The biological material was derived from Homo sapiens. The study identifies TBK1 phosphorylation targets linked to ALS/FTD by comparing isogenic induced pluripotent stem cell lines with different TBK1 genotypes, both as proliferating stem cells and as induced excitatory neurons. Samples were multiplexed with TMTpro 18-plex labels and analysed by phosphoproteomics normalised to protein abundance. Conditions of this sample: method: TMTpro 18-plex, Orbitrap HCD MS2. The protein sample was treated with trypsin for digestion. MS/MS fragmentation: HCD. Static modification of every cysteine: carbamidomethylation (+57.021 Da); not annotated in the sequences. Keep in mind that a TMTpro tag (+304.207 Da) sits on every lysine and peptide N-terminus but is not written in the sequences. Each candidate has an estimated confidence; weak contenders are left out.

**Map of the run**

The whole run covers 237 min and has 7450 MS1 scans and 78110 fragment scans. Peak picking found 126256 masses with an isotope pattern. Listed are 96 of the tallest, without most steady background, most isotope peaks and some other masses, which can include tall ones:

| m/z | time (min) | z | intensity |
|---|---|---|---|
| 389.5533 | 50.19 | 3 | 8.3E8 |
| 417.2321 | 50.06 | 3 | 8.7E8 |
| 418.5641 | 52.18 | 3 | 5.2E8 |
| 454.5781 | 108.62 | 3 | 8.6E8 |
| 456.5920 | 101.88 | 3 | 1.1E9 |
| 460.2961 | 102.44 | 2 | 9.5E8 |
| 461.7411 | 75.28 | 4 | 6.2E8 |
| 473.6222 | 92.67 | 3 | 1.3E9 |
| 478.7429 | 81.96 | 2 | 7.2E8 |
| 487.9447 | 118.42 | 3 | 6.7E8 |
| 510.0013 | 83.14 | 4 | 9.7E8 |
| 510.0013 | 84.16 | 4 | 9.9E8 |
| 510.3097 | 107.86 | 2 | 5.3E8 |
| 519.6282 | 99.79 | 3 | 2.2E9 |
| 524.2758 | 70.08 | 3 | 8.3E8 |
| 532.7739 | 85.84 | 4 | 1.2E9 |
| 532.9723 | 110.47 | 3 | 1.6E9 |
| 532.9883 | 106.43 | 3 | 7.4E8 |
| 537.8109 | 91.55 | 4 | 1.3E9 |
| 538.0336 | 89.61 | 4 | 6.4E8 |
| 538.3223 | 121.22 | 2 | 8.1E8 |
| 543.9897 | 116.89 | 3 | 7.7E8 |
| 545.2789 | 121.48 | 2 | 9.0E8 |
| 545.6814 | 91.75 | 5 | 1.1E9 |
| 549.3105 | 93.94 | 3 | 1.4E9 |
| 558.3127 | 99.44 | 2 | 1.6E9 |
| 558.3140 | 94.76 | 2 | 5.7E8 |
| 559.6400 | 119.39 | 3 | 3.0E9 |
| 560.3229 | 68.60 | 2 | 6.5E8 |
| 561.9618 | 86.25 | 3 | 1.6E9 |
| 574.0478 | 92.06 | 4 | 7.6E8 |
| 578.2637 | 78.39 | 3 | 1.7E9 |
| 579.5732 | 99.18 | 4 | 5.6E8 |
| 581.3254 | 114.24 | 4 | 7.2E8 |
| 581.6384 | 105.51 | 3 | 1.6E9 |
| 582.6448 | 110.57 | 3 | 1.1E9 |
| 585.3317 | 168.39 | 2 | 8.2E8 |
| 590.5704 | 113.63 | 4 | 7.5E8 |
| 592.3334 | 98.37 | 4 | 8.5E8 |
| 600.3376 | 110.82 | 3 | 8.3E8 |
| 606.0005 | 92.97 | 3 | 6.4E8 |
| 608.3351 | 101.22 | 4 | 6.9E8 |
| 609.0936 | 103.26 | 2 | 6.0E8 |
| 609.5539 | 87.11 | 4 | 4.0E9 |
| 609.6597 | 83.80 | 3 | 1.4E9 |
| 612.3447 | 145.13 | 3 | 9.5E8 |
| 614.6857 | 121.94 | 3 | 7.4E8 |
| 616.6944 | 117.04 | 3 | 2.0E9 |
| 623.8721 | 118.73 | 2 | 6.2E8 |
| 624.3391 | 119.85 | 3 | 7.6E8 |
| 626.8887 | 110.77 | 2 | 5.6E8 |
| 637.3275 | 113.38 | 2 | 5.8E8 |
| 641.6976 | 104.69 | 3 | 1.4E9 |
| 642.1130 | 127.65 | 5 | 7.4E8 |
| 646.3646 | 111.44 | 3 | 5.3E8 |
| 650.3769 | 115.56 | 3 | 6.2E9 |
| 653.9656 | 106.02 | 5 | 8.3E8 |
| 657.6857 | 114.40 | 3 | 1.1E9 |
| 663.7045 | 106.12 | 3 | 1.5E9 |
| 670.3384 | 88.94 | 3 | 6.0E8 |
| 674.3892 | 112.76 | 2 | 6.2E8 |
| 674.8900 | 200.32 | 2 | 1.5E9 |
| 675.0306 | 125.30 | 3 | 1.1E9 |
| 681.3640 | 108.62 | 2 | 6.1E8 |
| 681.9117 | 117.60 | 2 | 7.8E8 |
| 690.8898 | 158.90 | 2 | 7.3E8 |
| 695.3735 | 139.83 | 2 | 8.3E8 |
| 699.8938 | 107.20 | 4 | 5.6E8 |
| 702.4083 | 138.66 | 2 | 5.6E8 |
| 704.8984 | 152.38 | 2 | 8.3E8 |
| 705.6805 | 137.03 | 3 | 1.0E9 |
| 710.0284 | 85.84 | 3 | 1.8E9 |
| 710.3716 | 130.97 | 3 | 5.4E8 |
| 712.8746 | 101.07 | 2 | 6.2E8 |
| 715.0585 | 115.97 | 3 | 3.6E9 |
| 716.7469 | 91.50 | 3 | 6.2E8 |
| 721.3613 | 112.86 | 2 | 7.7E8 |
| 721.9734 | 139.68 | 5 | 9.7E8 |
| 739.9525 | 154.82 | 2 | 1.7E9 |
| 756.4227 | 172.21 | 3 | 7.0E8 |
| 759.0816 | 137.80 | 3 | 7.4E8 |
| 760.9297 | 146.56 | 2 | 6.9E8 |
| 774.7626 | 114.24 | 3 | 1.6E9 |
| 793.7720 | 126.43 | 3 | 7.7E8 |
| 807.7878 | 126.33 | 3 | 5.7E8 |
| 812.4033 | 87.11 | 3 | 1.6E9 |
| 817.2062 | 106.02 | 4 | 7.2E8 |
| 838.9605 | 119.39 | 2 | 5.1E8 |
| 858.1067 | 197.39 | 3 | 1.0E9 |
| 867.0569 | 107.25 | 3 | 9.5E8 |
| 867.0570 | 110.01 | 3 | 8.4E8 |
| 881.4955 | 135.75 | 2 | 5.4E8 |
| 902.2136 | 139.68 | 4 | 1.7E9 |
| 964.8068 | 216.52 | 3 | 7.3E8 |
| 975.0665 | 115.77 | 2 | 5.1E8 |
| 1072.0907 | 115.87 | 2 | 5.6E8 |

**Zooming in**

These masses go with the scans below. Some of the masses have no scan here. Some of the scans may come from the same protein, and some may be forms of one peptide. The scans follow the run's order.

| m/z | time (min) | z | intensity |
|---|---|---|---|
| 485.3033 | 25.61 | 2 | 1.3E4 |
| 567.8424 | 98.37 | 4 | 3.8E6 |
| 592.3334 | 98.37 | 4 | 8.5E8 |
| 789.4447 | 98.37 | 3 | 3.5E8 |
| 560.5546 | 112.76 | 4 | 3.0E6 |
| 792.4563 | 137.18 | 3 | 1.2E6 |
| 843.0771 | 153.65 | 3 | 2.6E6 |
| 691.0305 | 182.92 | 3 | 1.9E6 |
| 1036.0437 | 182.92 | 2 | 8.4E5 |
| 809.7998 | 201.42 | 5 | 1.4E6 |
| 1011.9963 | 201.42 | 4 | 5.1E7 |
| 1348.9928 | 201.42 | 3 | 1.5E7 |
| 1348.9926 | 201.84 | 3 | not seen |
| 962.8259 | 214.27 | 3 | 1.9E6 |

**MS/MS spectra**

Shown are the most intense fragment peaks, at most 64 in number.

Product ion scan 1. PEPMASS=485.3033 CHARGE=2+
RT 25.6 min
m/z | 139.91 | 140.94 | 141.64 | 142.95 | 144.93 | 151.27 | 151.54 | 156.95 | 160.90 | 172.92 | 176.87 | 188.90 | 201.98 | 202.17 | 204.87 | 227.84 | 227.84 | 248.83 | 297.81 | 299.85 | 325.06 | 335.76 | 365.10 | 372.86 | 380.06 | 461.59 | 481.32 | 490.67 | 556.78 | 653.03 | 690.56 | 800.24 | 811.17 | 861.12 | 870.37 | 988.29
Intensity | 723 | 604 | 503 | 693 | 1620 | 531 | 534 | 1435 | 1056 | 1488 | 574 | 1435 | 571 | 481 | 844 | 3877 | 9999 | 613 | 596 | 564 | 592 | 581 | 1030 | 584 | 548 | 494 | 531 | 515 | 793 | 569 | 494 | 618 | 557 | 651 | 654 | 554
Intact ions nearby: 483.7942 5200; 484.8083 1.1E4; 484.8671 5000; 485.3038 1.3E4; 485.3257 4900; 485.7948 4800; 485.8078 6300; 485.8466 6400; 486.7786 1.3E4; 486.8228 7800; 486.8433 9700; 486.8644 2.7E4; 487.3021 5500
Annotated peaks: no assignments
Interpretation: no confident match

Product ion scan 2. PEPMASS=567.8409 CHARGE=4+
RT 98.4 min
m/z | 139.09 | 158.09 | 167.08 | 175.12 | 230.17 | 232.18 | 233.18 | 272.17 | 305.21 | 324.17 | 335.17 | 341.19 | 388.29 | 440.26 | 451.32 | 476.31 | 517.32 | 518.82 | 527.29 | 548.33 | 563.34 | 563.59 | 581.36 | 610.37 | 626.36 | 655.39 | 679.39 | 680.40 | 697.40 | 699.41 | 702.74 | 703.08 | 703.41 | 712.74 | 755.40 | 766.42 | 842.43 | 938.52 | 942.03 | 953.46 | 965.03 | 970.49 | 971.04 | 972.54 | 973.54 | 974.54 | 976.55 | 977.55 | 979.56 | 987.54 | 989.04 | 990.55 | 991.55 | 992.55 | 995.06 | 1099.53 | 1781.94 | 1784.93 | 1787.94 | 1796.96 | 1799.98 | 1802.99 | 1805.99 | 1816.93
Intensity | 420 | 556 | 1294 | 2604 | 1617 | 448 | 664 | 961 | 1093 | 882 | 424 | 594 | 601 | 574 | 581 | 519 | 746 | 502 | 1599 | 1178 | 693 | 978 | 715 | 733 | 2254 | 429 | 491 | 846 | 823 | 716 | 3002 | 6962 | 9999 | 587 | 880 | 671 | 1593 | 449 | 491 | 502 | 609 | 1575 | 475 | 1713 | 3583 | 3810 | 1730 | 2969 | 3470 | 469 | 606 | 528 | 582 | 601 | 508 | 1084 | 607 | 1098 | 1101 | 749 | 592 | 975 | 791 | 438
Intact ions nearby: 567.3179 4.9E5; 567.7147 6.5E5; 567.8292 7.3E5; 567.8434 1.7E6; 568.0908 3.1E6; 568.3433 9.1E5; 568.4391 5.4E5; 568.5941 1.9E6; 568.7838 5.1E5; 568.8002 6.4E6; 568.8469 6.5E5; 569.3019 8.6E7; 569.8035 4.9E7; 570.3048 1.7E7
Annotated peaks:
175.12,y1 +R
272.17,y2 +P
341.19,y3 +S(-h2o)
440.26,y4 +V
527.29,y5 +S
626.36,y6 +V
755.40,y7 +E
842.43,y8 +S
970.49,y9 +Q
1099.53,y10 +E
766.42,y11(2+) +K
476.31,b4(3+)
548.33,b6(3+) +SE
581.36,b7(3+) +V
610.37,b8(3+) +S
158.09,y1-17
324.17,y3-17
953.46,y9-17
563.34,parent-18(4+)
563.59,parent-17(4+)
305.21,tag ion
Interpretation: KKEQSEVSVS(-h2o)PR
Probability: 0.90
Source protein: Arginine/serine-rich coiled-coil protein 2 (RSRC2, Q7L4I2)

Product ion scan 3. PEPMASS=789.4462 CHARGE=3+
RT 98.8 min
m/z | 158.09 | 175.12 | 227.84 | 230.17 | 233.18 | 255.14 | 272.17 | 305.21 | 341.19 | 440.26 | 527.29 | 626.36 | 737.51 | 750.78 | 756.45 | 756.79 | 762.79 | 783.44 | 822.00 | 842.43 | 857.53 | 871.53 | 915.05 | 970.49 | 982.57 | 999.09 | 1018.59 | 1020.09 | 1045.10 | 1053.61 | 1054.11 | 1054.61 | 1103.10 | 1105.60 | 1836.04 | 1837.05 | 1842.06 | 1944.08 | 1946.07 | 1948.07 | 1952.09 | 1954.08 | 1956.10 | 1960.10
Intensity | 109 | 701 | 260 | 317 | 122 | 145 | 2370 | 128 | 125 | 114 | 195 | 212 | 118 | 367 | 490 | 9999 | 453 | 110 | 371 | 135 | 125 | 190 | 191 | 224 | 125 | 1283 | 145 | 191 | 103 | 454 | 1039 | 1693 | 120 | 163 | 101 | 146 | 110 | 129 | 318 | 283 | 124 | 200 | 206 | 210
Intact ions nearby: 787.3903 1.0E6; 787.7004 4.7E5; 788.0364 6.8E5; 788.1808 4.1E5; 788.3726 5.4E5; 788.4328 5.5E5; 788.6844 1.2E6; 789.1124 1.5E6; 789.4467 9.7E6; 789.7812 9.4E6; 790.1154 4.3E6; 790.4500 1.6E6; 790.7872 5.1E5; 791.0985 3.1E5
Annotated peaks:
175.12,y1 +R
272.17,y2 +P
737.51,b1 +K
822.00,b6(2+)
871.53,b7(2+) +V
915.05,b8(2+) +S
158.09,y1-17
255.14,y2-17
341.19,y3-98
440.26,y4-98
527.29,y5-98
626.36,y6-98
842.43,y8-98
970.49,y9-98
999.09,b10-98(2+)
756.79,parent-98(3+)
783.44,parent-18(3+)
305.21,tag ion
Interpretation: KKEQSEVSVS(ph)PR
Probability: 0.99
Source protein: Arginine/serine-rich coiled-coil protein 2 (RSRC2, Q7L4I2)

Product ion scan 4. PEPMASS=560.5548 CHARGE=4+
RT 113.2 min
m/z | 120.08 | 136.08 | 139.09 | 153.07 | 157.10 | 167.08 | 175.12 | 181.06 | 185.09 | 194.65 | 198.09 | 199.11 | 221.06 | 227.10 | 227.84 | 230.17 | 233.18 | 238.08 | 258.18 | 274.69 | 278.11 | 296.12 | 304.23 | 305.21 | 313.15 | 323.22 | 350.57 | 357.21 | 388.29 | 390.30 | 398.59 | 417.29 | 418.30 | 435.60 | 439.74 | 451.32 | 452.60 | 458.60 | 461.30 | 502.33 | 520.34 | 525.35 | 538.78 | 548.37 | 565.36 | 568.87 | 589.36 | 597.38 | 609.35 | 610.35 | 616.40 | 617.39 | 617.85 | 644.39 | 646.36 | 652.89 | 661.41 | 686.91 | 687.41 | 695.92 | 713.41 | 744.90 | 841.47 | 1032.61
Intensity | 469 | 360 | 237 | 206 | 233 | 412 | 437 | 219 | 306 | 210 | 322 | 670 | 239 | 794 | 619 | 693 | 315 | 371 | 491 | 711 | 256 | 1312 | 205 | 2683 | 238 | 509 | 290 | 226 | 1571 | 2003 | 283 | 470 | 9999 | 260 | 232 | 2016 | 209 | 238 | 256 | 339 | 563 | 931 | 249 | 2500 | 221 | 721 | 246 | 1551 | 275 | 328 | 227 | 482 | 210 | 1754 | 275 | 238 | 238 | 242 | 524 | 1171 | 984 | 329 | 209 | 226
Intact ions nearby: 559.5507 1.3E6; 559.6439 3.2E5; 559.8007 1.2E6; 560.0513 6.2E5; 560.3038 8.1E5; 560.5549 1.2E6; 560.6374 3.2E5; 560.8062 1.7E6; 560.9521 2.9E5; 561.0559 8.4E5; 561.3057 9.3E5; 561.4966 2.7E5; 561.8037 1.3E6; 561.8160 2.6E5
Annotated peaks: no assignments
Interpretation: not identified

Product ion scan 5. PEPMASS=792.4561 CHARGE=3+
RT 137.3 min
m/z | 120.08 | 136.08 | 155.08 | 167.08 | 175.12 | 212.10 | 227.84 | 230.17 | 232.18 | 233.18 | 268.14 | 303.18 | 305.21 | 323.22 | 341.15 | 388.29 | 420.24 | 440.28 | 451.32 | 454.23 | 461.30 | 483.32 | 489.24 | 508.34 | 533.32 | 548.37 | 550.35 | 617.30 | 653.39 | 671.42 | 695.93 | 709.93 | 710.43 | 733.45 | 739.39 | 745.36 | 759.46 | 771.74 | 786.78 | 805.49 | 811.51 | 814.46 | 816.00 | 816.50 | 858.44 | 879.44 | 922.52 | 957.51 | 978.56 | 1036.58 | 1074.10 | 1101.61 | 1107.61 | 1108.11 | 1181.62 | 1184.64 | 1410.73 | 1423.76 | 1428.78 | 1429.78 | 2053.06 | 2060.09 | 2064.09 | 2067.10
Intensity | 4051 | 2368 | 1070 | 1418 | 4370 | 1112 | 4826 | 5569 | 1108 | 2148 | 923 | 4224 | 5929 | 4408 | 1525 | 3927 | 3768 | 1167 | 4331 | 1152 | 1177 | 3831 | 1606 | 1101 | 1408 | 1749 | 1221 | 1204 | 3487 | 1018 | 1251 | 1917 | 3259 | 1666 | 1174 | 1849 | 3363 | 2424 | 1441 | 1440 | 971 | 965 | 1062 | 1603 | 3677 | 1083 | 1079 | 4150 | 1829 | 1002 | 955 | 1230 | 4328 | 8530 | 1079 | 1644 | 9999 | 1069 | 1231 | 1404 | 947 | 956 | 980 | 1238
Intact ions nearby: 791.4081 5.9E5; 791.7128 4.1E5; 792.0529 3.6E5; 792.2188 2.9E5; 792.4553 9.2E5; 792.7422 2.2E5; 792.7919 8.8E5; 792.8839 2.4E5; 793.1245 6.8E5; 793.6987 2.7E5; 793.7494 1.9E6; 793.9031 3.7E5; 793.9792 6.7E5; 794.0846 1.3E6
Annotated peaks:
175.12,y1 +R
303.18,y2 +Q
489.24,y4 +GE
617.30,y5 +Q
745.36,y6 +Q
858.44,y7 +L
957.51,y8 +V
1184.64,y10 +NI
1410.73,y12 +PE
978.56,y14(2+) +LK
420.24,b1 +D
533.32,b2 +L
483.32,b3(2+) +K
653.39,b6(2+) +PEN
709.93,b7(2+) +I
759.46,b8(2+) +V
816.00,b9(2+) +L
786.78,parent-17(3+)
341.15,int(PEN)
440.28,int(NIVL)
454.23,int(PENI)
305.21,tag ion
710.43,b7(2+)+i
816.50,b9(2+)+i
Interpretation: DLKPENIVLQQGEQR
Probability: 0.99
Source protein: Inhibitor of nuclear factor kappa-B kinase subunit beta (IKBKB, O14920)

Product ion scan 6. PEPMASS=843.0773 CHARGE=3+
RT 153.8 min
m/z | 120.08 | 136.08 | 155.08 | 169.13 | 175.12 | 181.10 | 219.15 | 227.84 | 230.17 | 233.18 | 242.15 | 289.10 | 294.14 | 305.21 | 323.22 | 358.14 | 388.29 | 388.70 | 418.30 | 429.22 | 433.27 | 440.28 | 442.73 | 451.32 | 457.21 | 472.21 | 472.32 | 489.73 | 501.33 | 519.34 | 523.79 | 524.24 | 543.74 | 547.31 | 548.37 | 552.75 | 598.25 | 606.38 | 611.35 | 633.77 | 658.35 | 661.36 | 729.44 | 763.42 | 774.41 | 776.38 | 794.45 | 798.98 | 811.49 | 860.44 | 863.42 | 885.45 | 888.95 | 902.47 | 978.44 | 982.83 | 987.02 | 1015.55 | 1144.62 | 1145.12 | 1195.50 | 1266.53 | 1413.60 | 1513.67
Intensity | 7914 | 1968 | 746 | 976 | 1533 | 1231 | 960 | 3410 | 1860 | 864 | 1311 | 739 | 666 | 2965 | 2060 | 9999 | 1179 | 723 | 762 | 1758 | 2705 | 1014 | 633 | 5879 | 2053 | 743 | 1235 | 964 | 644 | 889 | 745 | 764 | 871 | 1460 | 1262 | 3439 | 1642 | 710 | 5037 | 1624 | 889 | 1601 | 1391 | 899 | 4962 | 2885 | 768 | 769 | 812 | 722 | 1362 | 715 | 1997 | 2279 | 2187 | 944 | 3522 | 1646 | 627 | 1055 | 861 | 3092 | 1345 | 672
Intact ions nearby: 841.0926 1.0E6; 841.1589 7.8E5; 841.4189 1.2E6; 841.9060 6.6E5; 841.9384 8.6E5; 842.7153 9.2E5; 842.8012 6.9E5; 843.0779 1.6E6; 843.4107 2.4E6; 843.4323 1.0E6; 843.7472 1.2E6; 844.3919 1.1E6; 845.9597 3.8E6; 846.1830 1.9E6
Annotated peaks:
451.32,y1 +K
611.35,y2 +C
774.41,y3 +Y
902.47,y4 +Q
1015.55,y5 +L
433.27,b1 +Q
547.31,b2 +N
661.36,b3 +N
776.38,b4 +D
863.42,b5 +S
978.44,b6 +D
1195.50,b8 +CG
1266.53,b9 +A
1413.60,b10 +F
885.45,y4-17
242.15,int(LQ)
289.10,int(CGA)
120.08,immonium F
136.08,immonium Y
305.21,tag ion
Interpretation: QNNDSDCGAFVLQYCK
Probability: 0.99
Source protein: Sentrin-specific protease 3 (SENP3, Q9H4L4)

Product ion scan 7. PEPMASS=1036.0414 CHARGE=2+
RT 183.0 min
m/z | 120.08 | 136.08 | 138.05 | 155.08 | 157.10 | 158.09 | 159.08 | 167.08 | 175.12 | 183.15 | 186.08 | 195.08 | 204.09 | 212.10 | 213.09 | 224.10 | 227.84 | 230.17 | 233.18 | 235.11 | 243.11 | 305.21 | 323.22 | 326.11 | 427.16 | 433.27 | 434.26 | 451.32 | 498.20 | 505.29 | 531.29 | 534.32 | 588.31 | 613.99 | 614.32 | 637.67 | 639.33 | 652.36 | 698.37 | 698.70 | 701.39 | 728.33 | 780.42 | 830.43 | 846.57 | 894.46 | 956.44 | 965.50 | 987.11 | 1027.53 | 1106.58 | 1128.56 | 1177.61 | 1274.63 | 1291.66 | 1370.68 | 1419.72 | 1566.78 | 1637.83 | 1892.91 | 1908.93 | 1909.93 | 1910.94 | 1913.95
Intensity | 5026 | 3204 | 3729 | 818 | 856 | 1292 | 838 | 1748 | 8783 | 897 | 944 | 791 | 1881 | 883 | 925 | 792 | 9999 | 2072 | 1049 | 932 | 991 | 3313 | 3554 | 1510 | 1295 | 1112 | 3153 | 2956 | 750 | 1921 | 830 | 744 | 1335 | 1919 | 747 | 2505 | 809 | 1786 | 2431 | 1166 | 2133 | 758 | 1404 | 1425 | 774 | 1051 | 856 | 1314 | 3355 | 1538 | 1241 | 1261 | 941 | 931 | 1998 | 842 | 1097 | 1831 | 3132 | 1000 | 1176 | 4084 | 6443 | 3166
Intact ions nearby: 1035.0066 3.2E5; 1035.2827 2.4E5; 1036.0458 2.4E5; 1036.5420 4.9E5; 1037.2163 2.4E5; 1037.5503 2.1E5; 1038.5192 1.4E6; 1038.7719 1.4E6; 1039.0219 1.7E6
Annotated peaks:
175.12,y1 +R
531.29,y5
588.31,y6 +G
701.39,y7 +L
830.43,y8 +E
1106.58,y10 +YL
1177.61,y11 +A
1291.66,y12 +N
1419.72,y13 +Q
1566.78,y14 +F
1637.83,y15 +A
434.26,b1 +E
505.29,b2 +A
652.36,b3 +F
780.42,b4 +Q
894.46,b5 +N
965.50,b6 +A
1128.56,b7 +Y
1370.68,b9 +LE
158.09,y1-17
1274.63,y12-17
1027.53,parent-17(2+)
120.08,immonium F
136.08,immonium Y
305.21,tag ion
Interpretation: EAFQNAYLELGGLGER
Probability: 0.99
Source protein: Sodium/potassium-transporting ATPase subunit alpha-3 (ATP1A3, P13637) (or a close relative)

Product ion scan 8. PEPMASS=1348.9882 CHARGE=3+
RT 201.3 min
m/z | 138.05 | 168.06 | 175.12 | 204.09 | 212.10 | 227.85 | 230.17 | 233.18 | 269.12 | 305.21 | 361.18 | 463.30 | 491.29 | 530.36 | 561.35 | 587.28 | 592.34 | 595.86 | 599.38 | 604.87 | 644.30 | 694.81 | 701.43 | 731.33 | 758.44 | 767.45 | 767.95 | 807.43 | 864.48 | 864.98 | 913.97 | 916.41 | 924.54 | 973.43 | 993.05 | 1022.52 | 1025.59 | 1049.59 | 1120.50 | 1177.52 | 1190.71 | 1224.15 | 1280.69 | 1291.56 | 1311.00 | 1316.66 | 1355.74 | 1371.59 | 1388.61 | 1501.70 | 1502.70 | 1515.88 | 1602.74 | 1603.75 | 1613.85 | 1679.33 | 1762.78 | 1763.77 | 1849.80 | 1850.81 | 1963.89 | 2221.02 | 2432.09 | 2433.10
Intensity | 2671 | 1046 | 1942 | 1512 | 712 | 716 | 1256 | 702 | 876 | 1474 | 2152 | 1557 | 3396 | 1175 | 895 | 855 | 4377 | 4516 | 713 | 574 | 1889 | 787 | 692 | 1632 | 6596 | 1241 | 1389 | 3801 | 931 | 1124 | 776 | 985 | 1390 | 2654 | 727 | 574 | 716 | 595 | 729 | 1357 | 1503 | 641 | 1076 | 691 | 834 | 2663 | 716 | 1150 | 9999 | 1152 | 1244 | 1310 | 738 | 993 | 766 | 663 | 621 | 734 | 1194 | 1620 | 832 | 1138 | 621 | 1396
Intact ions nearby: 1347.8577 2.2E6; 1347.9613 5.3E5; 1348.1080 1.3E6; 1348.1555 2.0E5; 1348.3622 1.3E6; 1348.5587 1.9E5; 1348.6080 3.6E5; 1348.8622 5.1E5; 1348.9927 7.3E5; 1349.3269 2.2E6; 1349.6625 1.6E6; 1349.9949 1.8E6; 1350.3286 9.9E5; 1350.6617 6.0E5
Annotated peaks:
175.12,y1 +R
361.18,y3 +GE
587.28,y5 +PE
644.30,y6 +G
731.33,y7 +S
916.41,y9 +GQ
973.43,y10 +G
1120.50,y11 +F
1177.52,y12 +G
1291.56,y13 +N
1388.61,y14 +P
694.81,y14(2+)
1501.70,y15 +L
1602.74,y16 +T
1762.78,y17 +C
1849.80,y18 +S
2432.09,y24
491.29,b1 +W
592.34,b2 +T
561.35,b4(2+) +PK
1613.85,b8
807.43,b8(2+)
1371.59,y14-17
1190.71,b5-98
595.86,b5-98(2+)
1515.88,b8-98
758.44,b8-98(2+)
864.48,b10-98(2+)
993.05,b13-98(2+)
1049.59,b14-98(2+)
463.30,a1
212.10,int(PN)
269.12,int(PNG)
530.36,int(PK)
1022.52,int(PKS(ph)PLD)
305.21,tag ion
864.98,b10-98(2+)+i
1502.70,y15+i
1603.75,y16+i
1763.77,y17+i
1850.81,y18+i
2433.10,y24+i
Interpretation: WTPKS(ph)PLDPDSGLLSCTLPNGFGGQSGPEGER
Probability: 0.99
Source protein: Sentrin-specific protease 3 (SENP3, Q9H4L4)

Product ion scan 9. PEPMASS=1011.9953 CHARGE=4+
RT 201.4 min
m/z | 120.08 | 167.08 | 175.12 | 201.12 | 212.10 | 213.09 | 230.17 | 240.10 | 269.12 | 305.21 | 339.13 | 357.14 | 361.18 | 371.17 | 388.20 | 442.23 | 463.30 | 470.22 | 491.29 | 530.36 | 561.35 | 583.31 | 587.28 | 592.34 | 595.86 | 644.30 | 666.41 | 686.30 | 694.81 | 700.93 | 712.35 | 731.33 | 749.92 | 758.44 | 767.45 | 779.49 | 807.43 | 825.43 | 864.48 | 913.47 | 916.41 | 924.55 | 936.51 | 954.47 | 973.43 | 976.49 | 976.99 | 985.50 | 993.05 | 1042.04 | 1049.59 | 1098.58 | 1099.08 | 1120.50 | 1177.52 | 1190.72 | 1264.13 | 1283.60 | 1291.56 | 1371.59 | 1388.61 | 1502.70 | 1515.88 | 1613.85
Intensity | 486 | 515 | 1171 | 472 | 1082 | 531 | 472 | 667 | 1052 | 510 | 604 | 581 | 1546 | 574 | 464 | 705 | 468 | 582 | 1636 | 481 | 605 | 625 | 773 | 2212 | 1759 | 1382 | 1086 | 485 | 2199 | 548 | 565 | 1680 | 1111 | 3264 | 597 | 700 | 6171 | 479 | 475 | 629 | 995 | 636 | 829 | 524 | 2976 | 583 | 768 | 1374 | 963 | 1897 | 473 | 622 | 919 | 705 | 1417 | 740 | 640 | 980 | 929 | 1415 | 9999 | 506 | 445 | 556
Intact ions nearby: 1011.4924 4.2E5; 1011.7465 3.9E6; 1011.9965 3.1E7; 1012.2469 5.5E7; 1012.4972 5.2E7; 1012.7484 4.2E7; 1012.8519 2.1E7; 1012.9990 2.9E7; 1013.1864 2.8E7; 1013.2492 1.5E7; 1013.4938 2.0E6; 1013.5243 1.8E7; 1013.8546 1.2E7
Same neutral mass as scan 8, at another charge and at about the same time. Shared peaks include that scan's y7, y9, y10, y11, y12, y13, y14 and y14(2+).
Annotated peaks:
175.12,y1 +R
361.18,y3 +GE
587.28,y5 +PE
644.30,y6 +G
731.33,y7 +S
916.41,y9 +GQ
973.43,y10 +G
1120.50,y11 +F
1177.52,y12 +G
1291.56,y13 +N
1388.61,y14 +P
694.81,y14(2+)
491.29,b1 +W
592.34,b2 +T
561.35,b4(2+) +PK
749.92,b7(2+) +S(ph)PL
1613.85,b8 +D
807.43,b8(2+)
913.47,b10(2+) +PD
985.50,b12(2+) +SG
1042.04,b13(2+) +L
1098.58,b14(2+) +L
1371.59,y14-17
686.30,y14-17(2+)
1190.72,b5-98
595.86,b5-98(2+)
700.93,b7-98(2+)
1515.88,b8-98
758.44,b8-98(2+)
864.48,b10-98(2+)
936.51,b12-98(2+)
976.49,b12-18(2+)
993.05,b13-98(2+)
1049.59,b14-98(2+)
1264.13,b17-17(2+)
463.30,a1
201.12,int(LS)
212.10,int(PN)
213.09,int(DP)
269.12,int(PNG)
357.14,int(PDSG)
470.22,int(PDSGL)
530.36,int(PK)
583.31,int(PDSGLL)
120.08,immonium F
305.21,tag ion
976.99,b12-18(2+)+i
1099.08,b14(2+)+i
Interpretation: WTPKS(ph)PLDPDSGLLSCTLPNGFGGQSGPEGER
Probability: 0.99
Source protein: Sentrin-specific protease 3 (SENP3, Q9H4L4)

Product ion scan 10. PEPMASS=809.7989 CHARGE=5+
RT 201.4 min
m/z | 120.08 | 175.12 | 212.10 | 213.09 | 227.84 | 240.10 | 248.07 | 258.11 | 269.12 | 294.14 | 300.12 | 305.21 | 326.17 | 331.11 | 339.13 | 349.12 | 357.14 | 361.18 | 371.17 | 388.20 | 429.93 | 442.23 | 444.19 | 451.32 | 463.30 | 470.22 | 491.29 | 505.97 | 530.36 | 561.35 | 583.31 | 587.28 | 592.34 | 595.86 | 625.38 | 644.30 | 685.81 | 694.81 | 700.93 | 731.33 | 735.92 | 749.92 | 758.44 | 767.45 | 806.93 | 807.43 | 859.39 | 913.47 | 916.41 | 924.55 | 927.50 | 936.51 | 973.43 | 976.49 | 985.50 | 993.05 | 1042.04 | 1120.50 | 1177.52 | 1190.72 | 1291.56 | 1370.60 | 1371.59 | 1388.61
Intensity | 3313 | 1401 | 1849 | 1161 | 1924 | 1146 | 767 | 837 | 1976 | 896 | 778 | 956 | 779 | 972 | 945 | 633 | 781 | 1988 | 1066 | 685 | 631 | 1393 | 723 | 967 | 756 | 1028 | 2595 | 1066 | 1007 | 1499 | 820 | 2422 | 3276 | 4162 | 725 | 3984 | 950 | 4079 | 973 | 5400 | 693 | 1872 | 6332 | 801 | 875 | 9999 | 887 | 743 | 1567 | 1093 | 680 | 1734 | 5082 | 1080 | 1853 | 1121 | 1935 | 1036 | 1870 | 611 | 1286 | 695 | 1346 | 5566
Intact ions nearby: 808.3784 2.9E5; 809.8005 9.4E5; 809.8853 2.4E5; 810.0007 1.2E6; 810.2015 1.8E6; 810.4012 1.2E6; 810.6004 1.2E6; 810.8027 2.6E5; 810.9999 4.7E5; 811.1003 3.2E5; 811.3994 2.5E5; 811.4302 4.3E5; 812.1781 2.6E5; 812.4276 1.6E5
The same neutral mass as scan 9, in a different charge state and at about the same time. Recurring here: that scan's y7, y9, y10, y11, y12, y13, y14 and y14(2+).
Annotated peaks:
175.12,y1 +R
361.18,y3 +GE
587.28,y5 +PE
294.14,y5(2+)
644.30,y6 +G
731.33,y7 +S
859.39,y8 +Q
916.41,y9 +G
973.43,y10 +G
1120.50,y11 +F
1177.52,y12 +G
1291.56,y13 +N
1388.61,y14 +P
694.81,y14(2+)
491.29,b1 +W
592.34,b2 +T
561.35,b4(2+) +PK
749.92,b7(2+) +S(ph)PL
807.43,b8(2+) +D
913.47,b10(2+) +PD
985.50,b12(2+) +SG
1042.04,b13(2+) +L
1370.60,y14-18
1371.59,y14-17
685.81,y14-18(2+)
1190.72,b5-98
595.86,b5-98(2+)
700.93,b7-98(2+)
758.44,b8-98(2+)
936.51,b12-98(2+)
976.49,b12-18(2+)
993.05,b13-98(2+)
463.30,a1
212.10,int(PN)
213.09,int(DP)
248.07,int(SC)
269.12,int(PNG)
300.12,int(PDS)
326.17,int(PLD)
331.11,int(SCT-18)
349.12,int(SCT)
357.14,int(PDSG)
470.22,int(PDSGL)
530.36,int(PK)
583.31,int(PDSGLL)
120.08,immonium F
305.21,tag ion
Interpretation: WTPKS(ph)PLDPDSGLLSCTLPNGFGGQSGPEGER
Probability: 0.99
Source protein: Sentrin-specific protease 3 (SENP3, Q9H4L4)

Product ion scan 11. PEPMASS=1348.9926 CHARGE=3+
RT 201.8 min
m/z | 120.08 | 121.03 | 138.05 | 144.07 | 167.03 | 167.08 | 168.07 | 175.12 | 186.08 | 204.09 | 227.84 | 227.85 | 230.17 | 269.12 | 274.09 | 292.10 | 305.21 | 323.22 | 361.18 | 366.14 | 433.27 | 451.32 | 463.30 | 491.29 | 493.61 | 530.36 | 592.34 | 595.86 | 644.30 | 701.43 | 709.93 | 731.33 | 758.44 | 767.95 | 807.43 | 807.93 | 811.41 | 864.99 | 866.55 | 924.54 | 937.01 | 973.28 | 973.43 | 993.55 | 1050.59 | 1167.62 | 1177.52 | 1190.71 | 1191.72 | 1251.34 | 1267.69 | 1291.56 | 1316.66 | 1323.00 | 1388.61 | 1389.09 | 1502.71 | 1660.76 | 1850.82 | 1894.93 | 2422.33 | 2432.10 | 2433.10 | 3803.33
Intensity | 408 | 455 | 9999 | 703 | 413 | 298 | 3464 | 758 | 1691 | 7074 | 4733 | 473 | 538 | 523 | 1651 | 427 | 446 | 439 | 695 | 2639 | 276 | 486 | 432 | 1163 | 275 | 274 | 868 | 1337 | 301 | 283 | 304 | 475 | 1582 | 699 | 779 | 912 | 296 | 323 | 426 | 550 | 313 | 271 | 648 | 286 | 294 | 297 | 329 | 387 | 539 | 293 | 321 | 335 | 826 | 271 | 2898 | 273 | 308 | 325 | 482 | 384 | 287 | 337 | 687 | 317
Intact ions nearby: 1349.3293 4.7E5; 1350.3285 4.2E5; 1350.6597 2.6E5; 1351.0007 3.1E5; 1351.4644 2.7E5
Same neutral mass as scan 10, in a different charge state and at about the same time. Recurring here: that scan's y1, y3, y6, y7, y10, y12, y13 and y14.
Annotated peaks:
175.12,y1 +R
361.18,y3 +GE
644.30,y6 +GPE
731.33,y7 +S
973.43,y10 +GGQ
1177.52,y12 +GF
1291.56,y13 +N
1388.61,y14 +P
2432.10,y24
491.29,b1 +W
592.34,b2 +T
807.43,b8(2+)
1190.71,b5-98
595.86,b5-98(2+)
758.44,b8-98(2+)
463.30,a1
269.12,int(PNG)
120.08,immonium F
305.21,tag ion
807.93,b8(2+)+i
1191.72,b5-98+i
2433.10,y24+i
Interpretation: WTPKS(ph)PLDPDSGLLSCTLPNGFGGQSGPEGER
Probability: 0.90
Source protein: Sentrin-specific protease 3 (SENP3, Q9H4L4)

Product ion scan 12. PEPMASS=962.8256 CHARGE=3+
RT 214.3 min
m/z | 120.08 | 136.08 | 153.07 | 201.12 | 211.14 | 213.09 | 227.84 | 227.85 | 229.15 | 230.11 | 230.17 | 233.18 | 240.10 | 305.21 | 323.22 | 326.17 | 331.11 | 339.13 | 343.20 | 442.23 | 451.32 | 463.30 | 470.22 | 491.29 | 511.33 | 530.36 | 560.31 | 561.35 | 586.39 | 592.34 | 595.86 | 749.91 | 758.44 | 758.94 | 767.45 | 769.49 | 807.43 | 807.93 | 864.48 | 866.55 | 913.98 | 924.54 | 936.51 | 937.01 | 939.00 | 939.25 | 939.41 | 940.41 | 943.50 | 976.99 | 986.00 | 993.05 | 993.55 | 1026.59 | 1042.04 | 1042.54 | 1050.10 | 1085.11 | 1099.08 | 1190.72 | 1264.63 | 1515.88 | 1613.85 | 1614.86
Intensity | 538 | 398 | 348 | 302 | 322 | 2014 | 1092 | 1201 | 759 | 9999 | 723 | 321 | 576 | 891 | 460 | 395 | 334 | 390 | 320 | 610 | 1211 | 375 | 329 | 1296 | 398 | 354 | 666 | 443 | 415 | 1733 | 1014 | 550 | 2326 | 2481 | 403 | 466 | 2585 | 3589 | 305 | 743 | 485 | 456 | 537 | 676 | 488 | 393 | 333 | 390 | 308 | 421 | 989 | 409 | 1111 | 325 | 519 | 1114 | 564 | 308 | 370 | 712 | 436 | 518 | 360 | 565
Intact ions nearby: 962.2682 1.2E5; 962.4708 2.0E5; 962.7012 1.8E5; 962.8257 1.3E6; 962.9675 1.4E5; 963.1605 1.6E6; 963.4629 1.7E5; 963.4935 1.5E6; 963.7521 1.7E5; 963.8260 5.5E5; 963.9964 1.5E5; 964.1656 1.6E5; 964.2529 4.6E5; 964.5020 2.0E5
Compared with scan 8, the neutral mass is about 1158.49 Da lighter. Shared peaks include that scan's b1, b2, b4(2+), b8 and b8(2+).
Annotated peaks:
230.11,y2 +PN
343.20,y3 +L
491.29,b1 +W
592.34,b2 +T
561.35,b4(2+) +PK
749.91,b7(2+) +S(ph)PL
1613.85,b8 +D
807.43,b8(2+)
1042.04,b13(2+)
213.09,y2-17
326.17,y3-17
1099.08,y18-98(2+)
1190.72,b5-98
595.86,b5-98(2+)
1515.88,b8-98
758.44,b8-98(2+)
864.48,b10-98(2+)
936.51,b12-98(2+)
976.99,b12-17(2+)
993.05,b13-98(2+)
463.30,a1
201.12,int(LS)
211.14,int(PL)
470.22,int(PDSGL)
530.36,int(PK)
305.21,tag ion
758.94,b8-98(2+)+i
807.93,b8(2+)+i
937.01,b12-98(2+)+i
1042.54,b13(2+)+i
1614.86,b8+i
Interpretation: WTPKS(ph)PLDPDSGLLSCTLPN
Probability: 0.99
Source protein: Sentrin-specific protease 3 (SENP3, Q9H4L4)

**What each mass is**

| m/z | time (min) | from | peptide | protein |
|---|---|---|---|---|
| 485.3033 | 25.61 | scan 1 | unknown | - |
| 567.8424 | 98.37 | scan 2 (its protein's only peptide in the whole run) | KKEQSEVSVS(-h2o)PR | RSRC2 (rests on one peptide) |
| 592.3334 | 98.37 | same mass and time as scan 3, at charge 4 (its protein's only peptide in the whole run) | KKEQSEVSVS(ph)PR | RSRC2 (rests on one peptide) |
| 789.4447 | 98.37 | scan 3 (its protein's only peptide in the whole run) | KKEQSEVSVS(ph)PR | RSRC2 (rests on one peptide) |
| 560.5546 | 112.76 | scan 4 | unknown | - |
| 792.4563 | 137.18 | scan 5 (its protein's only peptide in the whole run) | DLKPENIVLQQGEQR | IKBKB (rests on one peptide) |
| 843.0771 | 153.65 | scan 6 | QNNDSDCGAFVLQYCK | SENP3 |
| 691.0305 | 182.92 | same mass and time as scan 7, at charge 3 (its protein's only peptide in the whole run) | EAFQNAYLELGGLGER | ATP1A3 (or a close relative) (rests on one peptide) |
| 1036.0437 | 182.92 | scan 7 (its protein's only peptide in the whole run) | EAFQNAYLELGGLGER | ATP1A3 (or a close relative) (rests on one peptide) |
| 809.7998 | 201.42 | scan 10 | WTPKS(ph)PLDPDSGLLSCTLPNGFGGQSGPEGER | SENP3 |
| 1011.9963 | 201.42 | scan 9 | WTPKS(ph)PLDPDSGLLSCTLPNGFGGQSGPEGER | SENP3 |
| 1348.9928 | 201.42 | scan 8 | WTPKS(ph)PLDPDSGLLSCTLPNGFGGQSGPEGER | SENP3 |
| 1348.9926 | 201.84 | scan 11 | WTPKS(ph)PLDPDSGLLSCTLPNGFGGQSGPEGER | SENP3 |
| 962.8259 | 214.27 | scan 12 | WTPKS(ph)PLDPDSGLLSCTLPN | SENP3 |

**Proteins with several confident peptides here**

- Scans 6, 8, 9, 10, 11 and 12: 3 peptides of Sentrin-specific protease 3 (SENP3, Q9H4L4). These scans cover residues 228-259 and 526-541 of its 574 residues.